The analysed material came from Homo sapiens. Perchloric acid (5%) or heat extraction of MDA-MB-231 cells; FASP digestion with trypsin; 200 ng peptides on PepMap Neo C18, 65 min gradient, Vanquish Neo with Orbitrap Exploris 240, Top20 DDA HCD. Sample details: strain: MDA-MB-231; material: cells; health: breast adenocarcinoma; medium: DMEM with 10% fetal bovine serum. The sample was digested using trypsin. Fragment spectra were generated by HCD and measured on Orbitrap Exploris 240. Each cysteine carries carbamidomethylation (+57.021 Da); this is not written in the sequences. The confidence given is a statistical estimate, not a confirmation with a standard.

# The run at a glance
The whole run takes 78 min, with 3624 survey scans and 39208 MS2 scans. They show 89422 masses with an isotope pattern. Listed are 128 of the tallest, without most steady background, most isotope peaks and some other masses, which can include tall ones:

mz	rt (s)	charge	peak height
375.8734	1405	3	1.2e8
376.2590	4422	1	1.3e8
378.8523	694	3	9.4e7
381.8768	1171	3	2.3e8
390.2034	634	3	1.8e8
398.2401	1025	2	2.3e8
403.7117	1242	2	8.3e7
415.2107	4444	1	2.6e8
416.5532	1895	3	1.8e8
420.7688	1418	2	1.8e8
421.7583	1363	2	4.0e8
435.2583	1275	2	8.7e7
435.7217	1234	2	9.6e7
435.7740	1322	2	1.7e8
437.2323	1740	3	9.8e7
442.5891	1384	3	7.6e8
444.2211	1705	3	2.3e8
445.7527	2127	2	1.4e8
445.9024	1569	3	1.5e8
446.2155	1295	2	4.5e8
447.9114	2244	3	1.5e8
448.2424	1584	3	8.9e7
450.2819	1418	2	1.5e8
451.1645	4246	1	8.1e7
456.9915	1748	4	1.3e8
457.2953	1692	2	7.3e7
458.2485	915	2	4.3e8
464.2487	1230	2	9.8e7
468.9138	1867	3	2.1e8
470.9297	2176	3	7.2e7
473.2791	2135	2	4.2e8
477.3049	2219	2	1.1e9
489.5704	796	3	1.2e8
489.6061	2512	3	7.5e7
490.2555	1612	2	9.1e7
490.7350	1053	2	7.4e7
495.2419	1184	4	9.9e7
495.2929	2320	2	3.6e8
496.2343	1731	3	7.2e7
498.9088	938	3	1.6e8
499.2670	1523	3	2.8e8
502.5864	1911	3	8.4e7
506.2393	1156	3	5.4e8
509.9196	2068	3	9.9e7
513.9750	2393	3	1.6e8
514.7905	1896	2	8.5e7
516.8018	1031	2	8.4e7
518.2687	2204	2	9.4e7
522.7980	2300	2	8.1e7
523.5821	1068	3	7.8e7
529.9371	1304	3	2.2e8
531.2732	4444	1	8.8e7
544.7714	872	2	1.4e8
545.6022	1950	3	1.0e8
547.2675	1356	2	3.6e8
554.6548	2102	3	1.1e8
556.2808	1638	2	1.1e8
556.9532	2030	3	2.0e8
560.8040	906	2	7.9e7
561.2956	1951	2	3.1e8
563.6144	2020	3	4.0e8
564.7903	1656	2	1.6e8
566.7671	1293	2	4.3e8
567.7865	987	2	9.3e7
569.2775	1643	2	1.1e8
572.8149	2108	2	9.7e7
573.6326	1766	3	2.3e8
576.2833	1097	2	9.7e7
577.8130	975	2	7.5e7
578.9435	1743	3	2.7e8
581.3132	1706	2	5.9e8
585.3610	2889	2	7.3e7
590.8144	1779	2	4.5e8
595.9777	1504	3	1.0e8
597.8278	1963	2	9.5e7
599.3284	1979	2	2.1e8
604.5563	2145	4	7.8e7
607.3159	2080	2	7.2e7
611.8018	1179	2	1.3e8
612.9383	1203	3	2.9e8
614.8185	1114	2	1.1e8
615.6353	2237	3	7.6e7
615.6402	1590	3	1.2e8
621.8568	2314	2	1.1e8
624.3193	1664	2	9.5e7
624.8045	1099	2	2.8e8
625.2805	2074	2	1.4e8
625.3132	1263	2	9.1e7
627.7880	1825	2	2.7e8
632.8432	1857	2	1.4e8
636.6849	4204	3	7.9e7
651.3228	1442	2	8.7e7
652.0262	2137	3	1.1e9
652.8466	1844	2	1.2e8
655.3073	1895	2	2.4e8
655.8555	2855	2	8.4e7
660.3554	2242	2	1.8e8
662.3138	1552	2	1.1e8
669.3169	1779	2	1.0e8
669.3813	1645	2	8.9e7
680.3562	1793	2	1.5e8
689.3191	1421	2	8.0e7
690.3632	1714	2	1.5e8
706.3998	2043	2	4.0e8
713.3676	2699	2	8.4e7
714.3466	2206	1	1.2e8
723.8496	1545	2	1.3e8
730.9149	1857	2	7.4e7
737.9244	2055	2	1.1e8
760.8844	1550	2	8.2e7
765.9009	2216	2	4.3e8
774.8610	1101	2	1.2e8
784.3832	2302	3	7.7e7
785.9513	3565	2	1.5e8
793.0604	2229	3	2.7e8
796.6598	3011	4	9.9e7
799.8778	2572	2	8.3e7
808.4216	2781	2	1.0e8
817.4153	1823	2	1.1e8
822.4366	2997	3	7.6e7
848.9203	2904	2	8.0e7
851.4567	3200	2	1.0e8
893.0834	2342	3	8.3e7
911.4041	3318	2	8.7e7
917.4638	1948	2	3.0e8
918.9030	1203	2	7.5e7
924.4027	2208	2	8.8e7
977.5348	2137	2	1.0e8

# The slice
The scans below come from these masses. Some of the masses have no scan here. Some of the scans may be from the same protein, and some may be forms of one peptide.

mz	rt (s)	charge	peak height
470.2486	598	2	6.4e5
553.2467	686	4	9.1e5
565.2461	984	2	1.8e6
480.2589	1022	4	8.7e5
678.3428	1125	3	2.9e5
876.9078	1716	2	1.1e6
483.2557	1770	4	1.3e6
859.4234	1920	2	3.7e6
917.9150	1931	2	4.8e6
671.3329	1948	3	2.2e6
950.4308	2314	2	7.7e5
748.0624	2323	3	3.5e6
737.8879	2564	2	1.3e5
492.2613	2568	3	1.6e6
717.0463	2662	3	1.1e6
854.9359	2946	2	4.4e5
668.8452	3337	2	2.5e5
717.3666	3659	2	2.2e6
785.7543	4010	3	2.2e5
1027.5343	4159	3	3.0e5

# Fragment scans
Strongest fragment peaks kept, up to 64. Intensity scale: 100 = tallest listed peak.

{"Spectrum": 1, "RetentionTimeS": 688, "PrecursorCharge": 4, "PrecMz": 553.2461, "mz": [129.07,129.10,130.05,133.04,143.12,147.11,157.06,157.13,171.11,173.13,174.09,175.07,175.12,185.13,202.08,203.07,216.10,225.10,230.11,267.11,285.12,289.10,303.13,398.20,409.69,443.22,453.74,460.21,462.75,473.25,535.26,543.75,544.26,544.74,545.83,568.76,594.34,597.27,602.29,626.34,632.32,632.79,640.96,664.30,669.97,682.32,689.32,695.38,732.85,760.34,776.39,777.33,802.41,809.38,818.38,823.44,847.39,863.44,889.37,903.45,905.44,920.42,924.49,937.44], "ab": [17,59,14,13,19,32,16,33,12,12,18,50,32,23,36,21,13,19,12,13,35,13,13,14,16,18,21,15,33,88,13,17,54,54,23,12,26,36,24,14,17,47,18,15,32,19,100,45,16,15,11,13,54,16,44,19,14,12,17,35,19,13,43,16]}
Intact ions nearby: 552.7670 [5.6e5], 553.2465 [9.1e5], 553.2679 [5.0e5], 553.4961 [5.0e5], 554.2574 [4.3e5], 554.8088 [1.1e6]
Candidate: DSSTMSHTVAGGGSGDHSHQVR (very likely)
Annotation: 175.07 = a2; 175.12 = y1; 203.07 = b2; 568.76 = y11++; 597.27 = y12++; 626.34 = y5; 632.79 = y13++; 640.96 = y19+++; 669.97 = y20+++; 682.32 = y14++; 732.85 = y15++

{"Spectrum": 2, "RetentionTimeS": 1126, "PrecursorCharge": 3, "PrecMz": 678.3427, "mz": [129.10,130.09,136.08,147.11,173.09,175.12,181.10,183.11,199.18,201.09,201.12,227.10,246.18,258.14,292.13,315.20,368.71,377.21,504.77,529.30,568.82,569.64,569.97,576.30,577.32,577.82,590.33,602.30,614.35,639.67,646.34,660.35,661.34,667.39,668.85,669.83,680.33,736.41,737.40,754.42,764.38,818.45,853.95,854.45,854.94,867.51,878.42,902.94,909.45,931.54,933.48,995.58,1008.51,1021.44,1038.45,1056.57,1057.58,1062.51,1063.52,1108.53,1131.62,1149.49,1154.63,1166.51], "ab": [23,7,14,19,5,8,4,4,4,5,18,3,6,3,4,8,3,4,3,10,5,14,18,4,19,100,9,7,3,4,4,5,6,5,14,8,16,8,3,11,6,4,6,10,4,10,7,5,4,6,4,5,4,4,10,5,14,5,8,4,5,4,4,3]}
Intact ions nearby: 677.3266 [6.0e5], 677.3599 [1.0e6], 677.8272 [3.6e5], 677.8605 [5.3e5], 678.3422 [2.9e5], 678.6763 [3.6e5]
Candidate: QRPLTASLQCNSTAQTEK (near certain)
Annotation: 129.10 = y1-H2O; 130.09 = y1-NH3; 147.11 = y1; 258.14 = y2-H2O; 368.71 = b7-H2O++; 377.21 = y3; 576.30 = y5; 667.39 = b6; 669.83 = b12-H2O++; 736.41 = b7-H2O; 737.40 = b7-NH3; 754.42 = b7; 764.38 = y7; 867.51 = b8; 878.42 = y8; 995.58 = b9; 1021.44 = y9-NH3; 1038.45 = y9; 1149.49 = y10-NH3; 1166.51 = y10

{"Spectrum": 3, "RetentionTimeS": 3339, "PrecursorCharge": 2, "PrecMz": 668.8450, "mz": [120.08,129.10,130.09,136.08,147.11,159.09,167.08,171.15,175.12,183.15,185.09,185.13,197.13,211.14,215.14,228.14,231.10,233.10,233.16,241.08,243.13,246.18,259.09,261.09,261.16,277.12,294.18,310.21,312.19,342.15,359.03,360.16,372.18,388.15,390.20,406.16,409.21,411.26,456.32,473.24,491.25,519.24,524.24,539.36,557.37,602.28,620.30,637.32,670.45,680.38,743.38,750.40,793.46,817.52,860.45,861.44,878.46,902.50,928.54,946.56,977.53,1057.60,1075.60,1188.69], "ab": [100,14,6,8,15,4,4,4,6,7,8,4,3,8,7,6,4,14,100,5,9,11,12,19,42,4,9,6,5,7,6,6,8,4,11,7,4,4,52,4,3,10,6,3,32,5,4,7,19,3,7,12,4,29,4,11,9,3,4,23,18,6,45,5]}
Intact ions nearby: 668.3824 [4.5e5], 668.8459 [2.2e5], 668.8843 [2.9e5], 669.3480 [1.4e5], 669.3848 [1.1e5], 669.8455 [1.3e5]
Candidate: EMVVQLLDDFK (near certain)
Annotation: 120.08 = imm(F); 129.10 = y1-H2O; 130.09 = y1-NH3; 147.11 = y1; 233.10 = a2; 261.09 = b2; 294.18 = y2; 342.15 = b3-H2O; 360.16 = b3; 409.21 = y3; 524.24 = y4; 620.30 = y5-NH3; 637.32 = y5; 750.40 = y6; 860.45 = y7-H2O; 861.44 = y7-NH3; 878.46 = y7; 977.53 = y8

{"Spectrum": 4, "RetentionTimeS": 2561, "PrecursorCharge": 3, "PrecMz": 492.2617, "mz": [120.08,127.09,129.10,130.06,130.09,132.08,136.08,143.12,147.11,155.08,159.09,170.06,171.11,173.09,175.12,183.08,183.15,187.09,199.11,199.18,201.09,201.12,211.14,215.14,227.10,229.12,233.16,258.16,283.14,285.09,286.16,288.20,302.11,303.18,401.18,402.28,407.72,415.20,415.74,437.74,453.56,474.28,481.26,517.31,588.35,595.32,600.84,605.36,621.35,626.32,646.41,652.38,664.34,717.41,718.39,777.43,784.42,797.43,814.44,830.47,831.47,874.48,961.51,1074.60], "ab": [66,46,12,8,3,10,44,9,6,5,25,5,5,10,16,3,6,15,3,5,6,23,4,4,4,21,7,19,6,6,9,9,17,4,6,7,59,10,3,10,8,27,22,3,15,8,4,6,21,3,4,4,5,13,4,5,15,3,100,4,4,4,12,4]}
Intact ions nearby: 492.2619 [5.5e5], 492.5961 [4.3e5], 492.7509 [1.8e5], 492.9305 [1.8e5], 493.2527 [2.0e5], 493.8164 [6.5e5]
Candidate: VWDLFPEADKVR (near certain)
Annotation: 120.08 = imm(F); 159.09 = imm(W); 173.09 = internal EA-CO; 175.12 = y1; 183.08 = internal EA-H2O; 199.11 = internal PE-CO; 201.09 = internal EA; 201.12 = internal DL-CO; 227.10 = internal PE; 229.12 = internal DL; 258.16 = a2; 286.16 = b2; 302.11 = internal WD; 401.18 = b3; 402.28 = y3; 407.72 = y7++; 415.20 = internal WDL; 481.26 = y8++; 517.31 = y4; 588.35 = y5; 595.32 = y10++; 814.44 = y7; 961.51 = y8; 1074.60 = y9

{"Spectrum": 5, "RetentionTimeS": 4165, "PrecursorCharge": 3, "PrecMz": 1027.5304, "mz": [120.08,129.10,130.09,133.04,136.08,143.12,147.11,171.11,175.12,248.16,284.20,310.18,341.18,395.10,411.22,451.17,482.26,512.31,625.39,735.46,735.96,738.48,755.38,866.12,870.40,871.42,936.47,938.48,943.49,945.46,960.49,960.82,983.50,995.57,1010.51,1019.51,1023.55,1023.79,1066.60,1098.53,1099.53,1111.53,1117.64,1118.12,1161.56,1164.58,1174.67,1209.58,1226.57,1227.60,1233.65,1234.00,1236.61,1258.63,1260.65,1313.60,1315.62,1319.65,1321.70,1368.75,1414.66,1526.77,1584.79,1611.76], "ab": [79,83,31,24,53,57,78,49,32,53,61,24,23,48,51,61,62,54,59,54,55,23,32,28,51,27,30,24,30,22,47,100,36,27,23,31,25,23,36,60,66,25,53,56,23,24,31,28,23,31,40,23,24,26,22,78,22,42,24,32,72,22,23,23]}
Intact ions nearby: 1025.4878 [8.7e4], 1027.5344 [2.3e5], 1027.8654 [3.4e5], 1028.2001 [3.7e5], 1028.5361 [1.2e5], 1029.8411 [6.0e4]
Candidate: AVILDLLQEALTESGLTSQDIDCIAYTK (near certain)
Annotation: 129.10 = y1-H2O; 130.09 = y1-NH3; 133.04 = imm(C(cam)); 136.08 = imm(Y); 143.12 = a2; 147.11 = y1; 171.11 = b2; 248.16 = y2; 284.20 = b3; 411.22 = y3; 482.26 = y4; 512.31 = b5; 625.39 = b6; 738.48 = b7; 755.38 = y6; 870.40 = y7; 983.50 = y8; 995.57 = b9; 1066.60 = b10; 1098.53 = y9; 1099.53 = y20-NH3++; 1226.57 = y10; 1313.60 = y11; 1414.66 = y12; 1584.79 = y14

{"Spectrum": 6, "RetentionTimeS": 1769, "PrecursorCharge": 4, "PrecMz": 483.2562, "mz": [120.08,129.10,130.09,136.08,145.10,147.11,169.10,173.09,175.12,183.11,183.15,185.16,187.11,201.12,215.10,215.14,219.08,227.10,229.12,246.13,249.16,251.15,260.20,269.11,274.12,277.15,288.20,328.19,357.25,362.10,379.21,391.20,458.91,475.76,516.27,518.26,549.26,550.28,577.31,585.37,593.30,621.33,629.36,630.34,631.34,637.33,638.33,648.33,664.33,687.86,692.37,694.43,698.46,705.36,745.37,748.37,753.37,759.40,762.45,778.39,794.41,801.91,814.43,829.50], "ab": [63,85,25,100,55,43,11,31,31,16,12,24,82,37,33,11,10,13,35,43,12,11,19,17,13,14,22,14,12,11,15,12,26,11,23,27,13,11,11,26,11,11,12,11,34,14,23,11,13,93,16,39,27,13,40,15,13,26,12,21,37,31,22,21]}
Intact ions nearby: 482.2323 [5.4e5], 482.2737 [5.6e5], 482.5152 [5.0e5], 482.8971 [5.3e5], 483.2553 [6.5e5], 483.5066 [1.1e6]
Candidate: IDVLDPEELKSESAKEK (very likely)
Annotation: 129.10 = y1-H2O; 130.09 = y1-NH3; 147.11 = y1; 201.12 = a2; 229.12 = b2; 328.19 = b3; 458.91 = y12+++; 687.86 = y12++; 745.37 = y13++; 778.39 = y7; 801.91 = y14++

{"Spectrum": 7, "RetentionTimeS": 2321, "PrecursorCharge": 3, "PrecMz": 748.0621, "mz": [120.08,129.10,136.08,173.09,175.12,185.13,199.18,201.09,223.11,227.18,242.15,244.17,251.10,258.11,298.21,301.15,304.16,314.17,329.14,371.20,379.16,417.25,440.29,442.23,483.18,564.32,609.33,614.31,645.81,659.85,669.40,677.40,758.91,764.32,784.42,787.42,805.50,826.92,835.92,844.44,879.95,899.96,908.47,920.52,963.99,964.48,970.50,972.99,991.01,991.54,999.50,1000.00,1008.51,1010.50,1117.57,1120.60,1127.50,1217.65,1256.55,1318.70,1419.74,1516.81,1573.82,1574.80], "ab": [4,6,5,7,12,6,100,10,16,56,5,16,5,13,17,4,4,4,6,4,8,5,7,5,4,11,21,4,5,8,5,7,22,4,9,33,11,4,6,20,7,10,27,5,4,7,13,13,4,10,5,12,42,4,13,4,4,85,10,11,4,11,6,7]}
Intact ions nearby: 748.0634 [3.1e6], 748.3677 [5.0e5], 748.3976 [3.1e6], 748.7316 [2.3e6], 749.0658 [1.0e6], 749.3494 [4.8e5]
Candidate: IIAEGANGPTTPEADKIFLER (near certain)
Annotation: 120.08 = imm(F); 173.09 = internal AE-CO; 175.12 = y1; 185.13 = internal IA; 199.18 = a2; 201.09 = internal AE; 227.18 = b2; 258.11 = internal AEG; 298.21 = b3; 304.16 = y2; 314.17 = internal IAE; 329.14 = internal AEGA; 417.25 = y3; 609.33 = y10++; 659.85 = y11++; 677.40 = y5; 758.91 = y13++; 787.42 = y14++; 805.50 = y6; 835.92 = y15-NH3++; 844.44 = y15++; 879.95 = y16++; 899.96 = y17-NH3++; 908.47 = y17++; 920.52 = y7; 963.99 = y18-H2O++; 964.48 = y18-NH3++; 972.99 = y18++; 999.50 = y19-H2O++; 1000.00 = y19-NH3++; 1008.51 = y19++; 1120.60 = y9; 1217.65 = y10; 1318.70 = y11; 1419.74 = y12; 1516.81 = y13; 1573.82 = y14
Probably mixed in: SYQFWDTQPVPK [z=2] - 244.17 = y2; 251.10 = b2; 379.16 = b3; 440.29 = y4; 669.40 = y6; 784.42 = y7; 970.50 = y8; 1117.57 = y9

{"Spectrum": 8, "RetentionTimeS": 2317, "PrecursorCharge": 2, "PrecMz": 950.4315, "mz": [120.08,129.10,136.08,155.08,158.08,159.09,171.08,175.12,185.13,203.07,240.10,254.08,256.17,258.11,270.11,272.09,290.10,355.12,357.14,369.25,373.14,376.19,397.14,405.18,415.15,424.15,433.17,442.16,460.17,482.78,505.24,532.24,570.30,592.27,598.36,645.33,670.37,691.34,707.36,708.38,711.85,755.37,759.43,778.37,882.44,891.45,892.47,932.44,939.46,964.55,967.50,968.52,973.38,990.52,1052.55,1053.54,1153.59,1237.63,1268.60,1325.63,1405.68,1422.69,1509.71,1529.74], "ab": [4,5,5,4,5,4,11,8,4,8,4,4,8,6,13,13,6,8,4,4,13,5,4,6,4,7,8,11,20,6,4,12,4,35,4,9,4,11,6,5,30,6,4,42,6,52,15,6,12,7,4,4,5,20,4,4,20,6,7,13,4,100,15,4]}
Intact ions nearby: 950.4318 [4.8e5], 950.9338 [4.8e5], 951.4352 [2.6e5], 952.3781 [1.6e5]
Candidate: DSSTSPGDYVLSVSENSR (near certain)
Annotation: 136.08 = imm(Y); 155.08 = internal PG; 175.12 = y1; 203.07 = b2; 270.11 = internal PGD; 272.09 = b3-H2O; 290.10 = b3; 357.14 = internal SPGD; 373.14 = b4-H2O; 376.19 = y3; 433.17 = internal PGDY; 460.17 = b5-H2O; 505.24 = y4; 532.24 = internal PGDYV; 592.27 = y5; 691.34 = y6; 711.85 = y13++; 755.37 = y14++; 778.37 = y7; 891.45 = y8; 990.52 = y9; 1153.59 = y10; 1268.60 = y11; 1325.63 = y12; 1422.69 = y13; 1509.71 = y14

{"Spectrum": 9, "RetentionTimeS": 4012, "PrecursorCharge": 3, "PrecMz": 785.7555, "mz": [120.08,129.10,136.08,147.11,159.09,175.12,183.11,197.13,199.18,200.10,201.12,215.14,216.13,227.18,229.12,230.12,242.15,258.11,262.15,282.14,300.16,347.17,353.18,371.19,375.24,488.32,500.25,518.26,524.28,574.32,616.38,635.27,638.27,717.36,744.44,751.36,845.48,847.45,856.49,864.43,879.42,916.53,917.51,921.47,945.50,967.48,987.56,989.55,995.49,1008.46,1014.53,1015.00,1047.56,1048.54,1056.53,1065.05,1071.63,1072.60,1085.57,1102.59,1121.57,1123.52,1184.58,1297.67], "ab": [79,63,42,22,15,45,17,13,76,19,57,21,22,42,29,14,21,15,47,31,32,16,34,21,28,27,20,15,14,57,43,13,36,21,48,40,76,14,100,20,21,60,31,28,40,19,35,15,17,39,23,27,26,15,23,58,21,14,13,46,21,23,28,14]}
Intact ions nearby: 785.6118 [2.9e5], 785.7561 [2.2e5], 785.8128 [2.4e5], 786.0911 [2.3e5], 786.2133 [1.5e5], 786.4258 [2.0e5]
Candidate: ILTSVDQYLELIGNSLPGTTAK and a sodium ion in place of a proton (+21.982 Da), position not fixed by the fragments (toss-up)
Annotation: 129.10 = y1-H2O; 136.08 = imm(Y); 147.11 = y1; 199.18 = a2; 201.12 = y2-NH3; 227.18 = b2; 574.32 = y6; 921.47 = y17++; 945.50 = y10; 1014.53 = y19++; 1056.53 = y20-NH3++; 1065.05 = y20++; 1121.57 = y21++; 1184.58 = b10; 1297.67 = b11

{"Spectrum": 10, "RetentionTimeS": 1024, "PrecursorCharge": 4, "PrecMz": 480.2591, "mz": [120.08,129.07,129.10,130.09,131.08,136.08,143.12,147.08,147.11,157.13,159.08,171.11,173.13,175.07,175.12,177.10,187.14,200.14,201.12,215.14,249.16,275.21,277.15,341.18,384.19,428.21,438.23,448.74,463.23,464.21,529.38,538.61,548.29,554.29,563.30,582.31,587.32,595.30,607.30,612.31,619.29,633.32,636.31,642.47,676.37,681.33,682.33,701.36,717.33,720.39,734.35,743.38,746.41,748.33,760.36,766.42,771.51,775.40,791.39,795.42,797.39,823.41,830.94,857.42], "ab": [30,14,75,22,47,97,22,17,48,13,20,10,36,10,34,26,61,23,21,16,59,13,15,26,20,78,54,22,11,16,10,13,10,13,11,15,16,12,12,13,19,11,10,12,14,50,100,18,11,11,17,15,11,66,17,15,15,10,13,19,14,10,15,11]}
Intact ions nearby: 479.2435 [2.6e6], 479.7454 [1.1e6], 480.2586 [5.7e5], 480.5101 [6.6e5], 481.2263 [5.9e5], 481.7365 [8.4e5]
Candidate: SIGEKTEASLVWFTPPR (toss-up)
Annotation: 120.08 = imm(F); 173.13 = a2; 175.12 = y1; 201.12 = b2; 554.29 = y14+++; 587.32 = y10++; 766.42 = y13++; 775.40 = b14++; 830.94 = y14++

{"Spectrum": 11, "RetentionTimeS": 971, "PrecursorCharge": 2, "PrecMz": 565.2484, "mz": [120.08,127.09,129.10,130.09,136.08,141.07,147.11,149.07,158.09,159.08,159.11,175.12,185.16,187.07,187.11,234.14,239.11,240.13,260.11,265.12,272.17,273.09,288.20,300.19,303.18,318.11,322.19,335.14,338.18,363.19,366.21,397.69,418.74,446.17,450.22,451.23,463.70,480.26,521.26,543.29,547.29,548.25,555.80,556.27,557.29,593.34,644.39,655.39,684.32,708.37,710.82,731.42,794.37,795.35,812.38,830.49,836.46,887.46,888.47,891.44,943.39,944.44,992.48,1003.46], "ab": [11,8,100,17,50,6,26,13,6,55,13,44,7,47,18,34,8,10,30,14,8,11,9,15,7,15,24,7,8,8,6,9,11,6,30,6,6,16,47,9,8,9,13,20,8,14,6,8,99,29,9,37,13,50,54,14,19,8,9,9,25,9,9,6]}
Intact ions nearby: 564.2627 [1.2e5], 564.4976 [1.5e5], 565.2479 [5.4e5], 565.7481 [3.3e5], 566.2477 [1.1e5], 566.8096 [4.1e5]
Candidate: DAMQYASESK (near certain)
Annotation: 129.10 = y1-H2O; 130.09 = y1-NH3; 136.08 = imm(Y); 147.11 = y1; 159.08 = a2; 187.07 = b2; 234.14 = y2; 260.11 = internal MQ; 318.11 = b3; 363.19 = y3; 397.69 = y7-H2O++; 446.17 = b4; 450.22 = y4; 463.70 = y8-NH3++; 521.26 = y5; 684.32 = y6; 794.37 = y7-H2O; 795.35 = y7-NH3; 812.38 = y7

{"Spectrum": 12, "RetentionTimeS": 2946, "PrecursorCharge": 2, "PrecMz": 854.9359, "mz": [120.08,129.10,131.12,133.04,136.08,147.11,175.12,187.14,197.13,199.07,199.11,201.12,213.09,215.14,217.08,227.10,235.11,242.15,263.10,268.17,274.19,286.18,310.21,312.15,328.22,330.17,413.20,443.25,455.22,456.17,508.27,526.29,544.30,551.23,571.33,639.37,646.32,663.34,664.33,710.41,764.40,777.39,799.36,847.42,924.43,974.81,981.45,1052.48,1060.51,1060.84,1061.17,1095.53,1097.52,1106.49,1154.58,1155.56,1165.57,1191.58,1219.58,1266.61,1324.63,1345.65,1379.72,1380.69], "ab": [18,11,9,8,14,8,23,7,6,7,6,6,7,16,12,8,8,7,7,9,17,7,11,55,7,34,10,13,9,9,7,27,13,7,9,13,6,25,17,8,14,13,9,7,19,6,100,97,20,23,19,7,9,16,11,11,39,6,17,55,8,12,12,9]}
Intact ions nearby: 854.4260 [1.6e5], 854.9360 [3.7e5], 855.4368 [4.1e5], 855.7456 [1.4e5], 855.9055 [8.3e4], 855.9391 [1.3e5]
Candidate: DTLLTLAGCTPYEVR (near certain)
Annotation: 133.04 = imm(C(cam)); 136.08 = imm(Y); 175.12 = y1; 187.14 = internal TL-CO; 197.13 = internal TL-H2O; 199.07 = b2-H2O; 199.11 = internal TP; 215.14 = internal TL; 217.08 = b2; 242.15 = internal LAG; 268.17 = internal TLA-H2O; 274.19 = y2; 286.18 = internal TLA; 310.21 = internal TLL-H2O; 312.15 = b3-H2O; 328.22 = internal TLL; 330.17 = b3; 443.25 = b4; 526.29 = b5-H2O; 544.30 = b5; 639.37 = b6-H2O; 646.32 = y5-NH3; 663.34 = y5; 710.41 = b7-H2O; 764.40 = y6; 924.43 = y7; 981.45 = y8; 1052.48 = y9; 1165.57 = y10; 1266.61 = y11

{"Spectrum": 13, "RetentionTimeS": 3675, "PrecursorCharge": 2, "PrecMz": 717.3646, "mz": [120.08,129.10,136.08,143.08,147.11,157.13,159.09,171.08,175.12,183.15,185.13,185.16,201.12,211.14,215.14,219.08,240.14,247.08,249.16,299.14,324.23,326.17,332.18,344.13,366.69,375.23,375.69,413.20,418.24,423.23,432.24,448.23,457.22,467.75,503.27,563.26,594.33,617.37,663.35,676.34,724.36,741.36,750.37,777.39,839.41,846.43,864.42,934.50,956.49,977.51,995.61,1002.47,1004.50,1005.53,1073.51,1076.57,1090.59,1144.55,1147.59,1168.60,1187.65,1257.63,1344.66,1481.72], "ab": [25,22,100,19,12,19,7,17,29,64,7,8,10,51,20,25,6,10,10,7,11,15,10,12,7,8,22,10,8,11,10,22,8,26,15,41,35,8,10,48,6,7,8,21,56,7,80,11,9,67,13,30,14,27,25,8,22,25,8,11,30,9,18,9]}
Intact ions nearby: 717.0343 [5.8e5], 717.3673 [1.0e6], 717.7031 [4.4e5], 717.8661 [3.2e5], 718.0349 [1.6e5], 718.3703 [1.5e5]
Candidate: DMPLLSCLESLR (very likely)
Annotation: 175.12 = y1; 219.08 = a2; 247.08 = b2; 324.23 = internal PLL; 344.13 = b3; 375.23 = y3; 457.22 = b4; 594.33 = y10++; 777.39 = y6; 864.42 = y7; 977.51 = y8; 1090.59 = y9; 1187.65 = y10

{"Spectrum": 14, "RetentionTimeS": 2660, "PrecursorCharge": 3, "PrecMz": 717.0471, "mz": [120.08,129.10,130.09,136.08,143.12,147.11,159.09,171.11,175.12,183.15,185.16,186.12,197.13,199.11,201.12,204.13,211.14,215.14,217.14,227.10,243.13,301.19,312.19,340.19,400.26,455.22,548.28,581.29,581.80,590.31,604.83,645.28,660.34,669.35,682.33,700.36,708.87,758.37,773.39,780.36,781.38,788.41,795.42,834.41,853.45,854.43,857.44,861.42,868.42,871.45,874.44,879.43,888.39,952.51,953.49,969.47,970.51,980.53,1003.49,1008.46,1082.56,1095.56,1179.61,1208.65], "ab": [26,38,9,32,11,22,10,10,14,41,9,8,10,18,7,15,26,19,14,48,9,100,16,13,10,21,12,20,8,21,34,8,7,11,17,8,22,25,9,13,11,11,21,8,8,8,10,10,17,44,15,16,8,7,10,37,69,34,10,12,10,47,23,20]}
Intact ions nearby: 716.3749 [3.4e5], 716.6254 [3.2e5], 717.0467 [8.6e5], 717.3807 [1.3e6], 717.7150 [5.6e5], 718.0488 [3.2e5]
Candidate: SNEGKELLVPLTSSMYVPGK (near certain)
Annotation: 129.10 = y1-H2O; 130.09 = y1-NH3; 136.08 = imm(Y); 147.11 = y1; 183.15 = internal PL-CO; 186.12 = y2-H2O; 197.13 = internal VP; 204.13 = y2; 211.14 = internal PL; 215.14 = internal LT; 243.13 = internal EL; 301.19 = y3; 312.19 = internal PLT; 400.26 = y4; 590.31 = y11++; 645.28 = b6; 758.37 = b7; 853.45 = b8-H2O; 854.43 = b8-NH3; 868.42 = y8; 871.45 = b8; 952.51 = b9-H2O; 953.49 = b9-NH3; 969.47 = y9; 970.51 = b9; 1082.56 = y10; 1179.61 = y11

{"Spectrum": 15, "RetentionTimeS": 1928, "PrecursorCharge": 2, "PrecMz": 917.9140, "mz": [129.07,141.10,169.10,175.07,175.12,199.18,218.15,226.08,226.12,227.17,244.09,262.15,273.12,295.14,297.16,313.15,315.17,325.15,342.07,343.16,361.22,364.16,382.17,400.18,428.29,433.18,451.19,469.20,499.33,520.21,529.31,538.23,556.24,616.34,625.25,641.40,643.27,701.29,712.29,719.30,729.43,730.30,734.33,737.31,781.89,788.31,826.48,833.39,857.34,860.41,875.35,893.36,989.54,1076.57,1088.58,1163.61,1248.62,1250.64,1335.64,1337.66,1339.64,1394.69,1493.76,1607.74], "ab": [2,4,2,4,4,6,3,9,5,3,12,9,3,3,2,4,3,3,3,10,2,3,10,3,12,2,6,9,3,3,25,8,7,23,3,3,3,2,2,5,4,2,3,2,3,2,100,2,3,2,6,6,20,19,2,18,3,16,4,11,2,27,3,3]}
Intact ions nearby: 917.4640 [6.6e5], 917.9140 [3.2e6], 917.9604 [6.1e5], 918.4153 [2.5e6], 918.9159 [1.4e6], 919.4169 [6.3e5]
Candidate: no confident match

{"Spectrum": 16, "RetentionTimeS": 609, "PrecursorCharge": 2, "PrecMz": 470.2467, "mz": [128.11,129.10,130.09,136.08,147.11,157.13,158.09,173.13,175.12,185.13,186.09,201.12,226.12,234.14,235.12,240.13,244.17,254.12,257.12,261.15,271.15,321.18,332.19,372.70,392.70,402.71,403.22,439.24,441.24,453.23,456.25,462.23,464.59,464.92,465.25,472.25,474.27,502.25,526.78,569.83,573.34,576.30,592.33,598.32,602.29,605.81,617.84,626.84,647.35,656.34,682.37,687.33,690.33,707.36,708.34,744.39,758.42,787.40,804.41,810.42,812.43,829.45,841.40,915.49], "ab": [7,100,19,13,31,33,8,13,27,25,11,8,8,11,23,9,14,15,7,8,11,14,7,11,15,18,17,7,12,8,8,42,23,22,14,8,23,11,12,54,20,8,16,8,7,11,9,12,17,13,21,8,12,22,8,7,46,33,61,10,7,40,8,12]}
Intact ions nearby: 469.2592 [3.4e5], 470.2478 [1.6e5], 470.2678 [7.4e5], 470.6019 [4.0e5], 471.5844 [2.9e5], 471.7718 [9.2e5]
Candidate: KEEPPPSR (toss-up); KGASQSFSK (long shot)
More than one peptide fits the precursor and some of the fragments.
Annotation, taking the likeliest candidate: 158.09 = y1-NH3; 175.12 = y1; 240.13 = b2-H2O; 439.24 = y4-NH3; 456.25 = y4

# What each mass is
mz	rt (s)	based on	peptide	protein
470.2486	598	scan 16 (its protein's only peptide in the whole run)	KEEPPPSR (uncertain)	ARAP1, if the peptide is right (rests on one peptide)
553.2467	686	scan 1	DSSTMSHTVAGGGSGDHSHQVR	PRKCI
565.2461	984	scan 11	DAMQYASESK	CLTC
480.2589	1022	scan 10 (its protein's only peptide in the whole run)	SIGEKTEASLVWFTPPR (uncertain)	POLG2, if the peptide is right (rests on one peptide)
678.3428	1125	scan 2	QRPLTASLQCNSTAQTEK	CGGBP1
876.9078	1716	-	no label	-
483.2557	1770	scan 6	IDVLDPEELKSESAKEK	PBDC1
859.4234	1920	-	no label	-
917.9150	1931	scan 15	no label	-
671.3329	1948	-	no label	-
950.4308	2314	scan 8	DSSTSPGDYVLSVSENSR	CRK
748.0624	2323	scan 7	IIAEGANGPTTPEADKIFLER	GLUD1 (or a close relative)
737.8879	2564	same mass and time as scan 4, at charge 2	VWDLFPEADKVR	EIF3C (or a close relative)
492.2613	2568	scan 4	VWDLFPEADKVR	EIF3C (or a close relative)
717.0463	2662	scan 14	SNEGKELLVPLTSSMYVPGK	PFDN5
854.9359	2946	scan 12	DTLLTLAGCTPYEVR	IRF2BPL
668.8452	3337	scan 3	EMVVQLLDDFK	SRPK1
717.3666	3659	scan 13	DMPLLSCLESLR	DIAPH1
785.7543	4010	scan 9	ILTSVDQYLELIGNSLPGTTAK with a sodium ion in place of a proton (+21.982 Da); the site is not settled (only a guess)	NIBAN2, if the peptide is right
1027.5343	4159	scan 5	AVILDLLQEALTESGLTSQDIDCIAYTK	OSGEP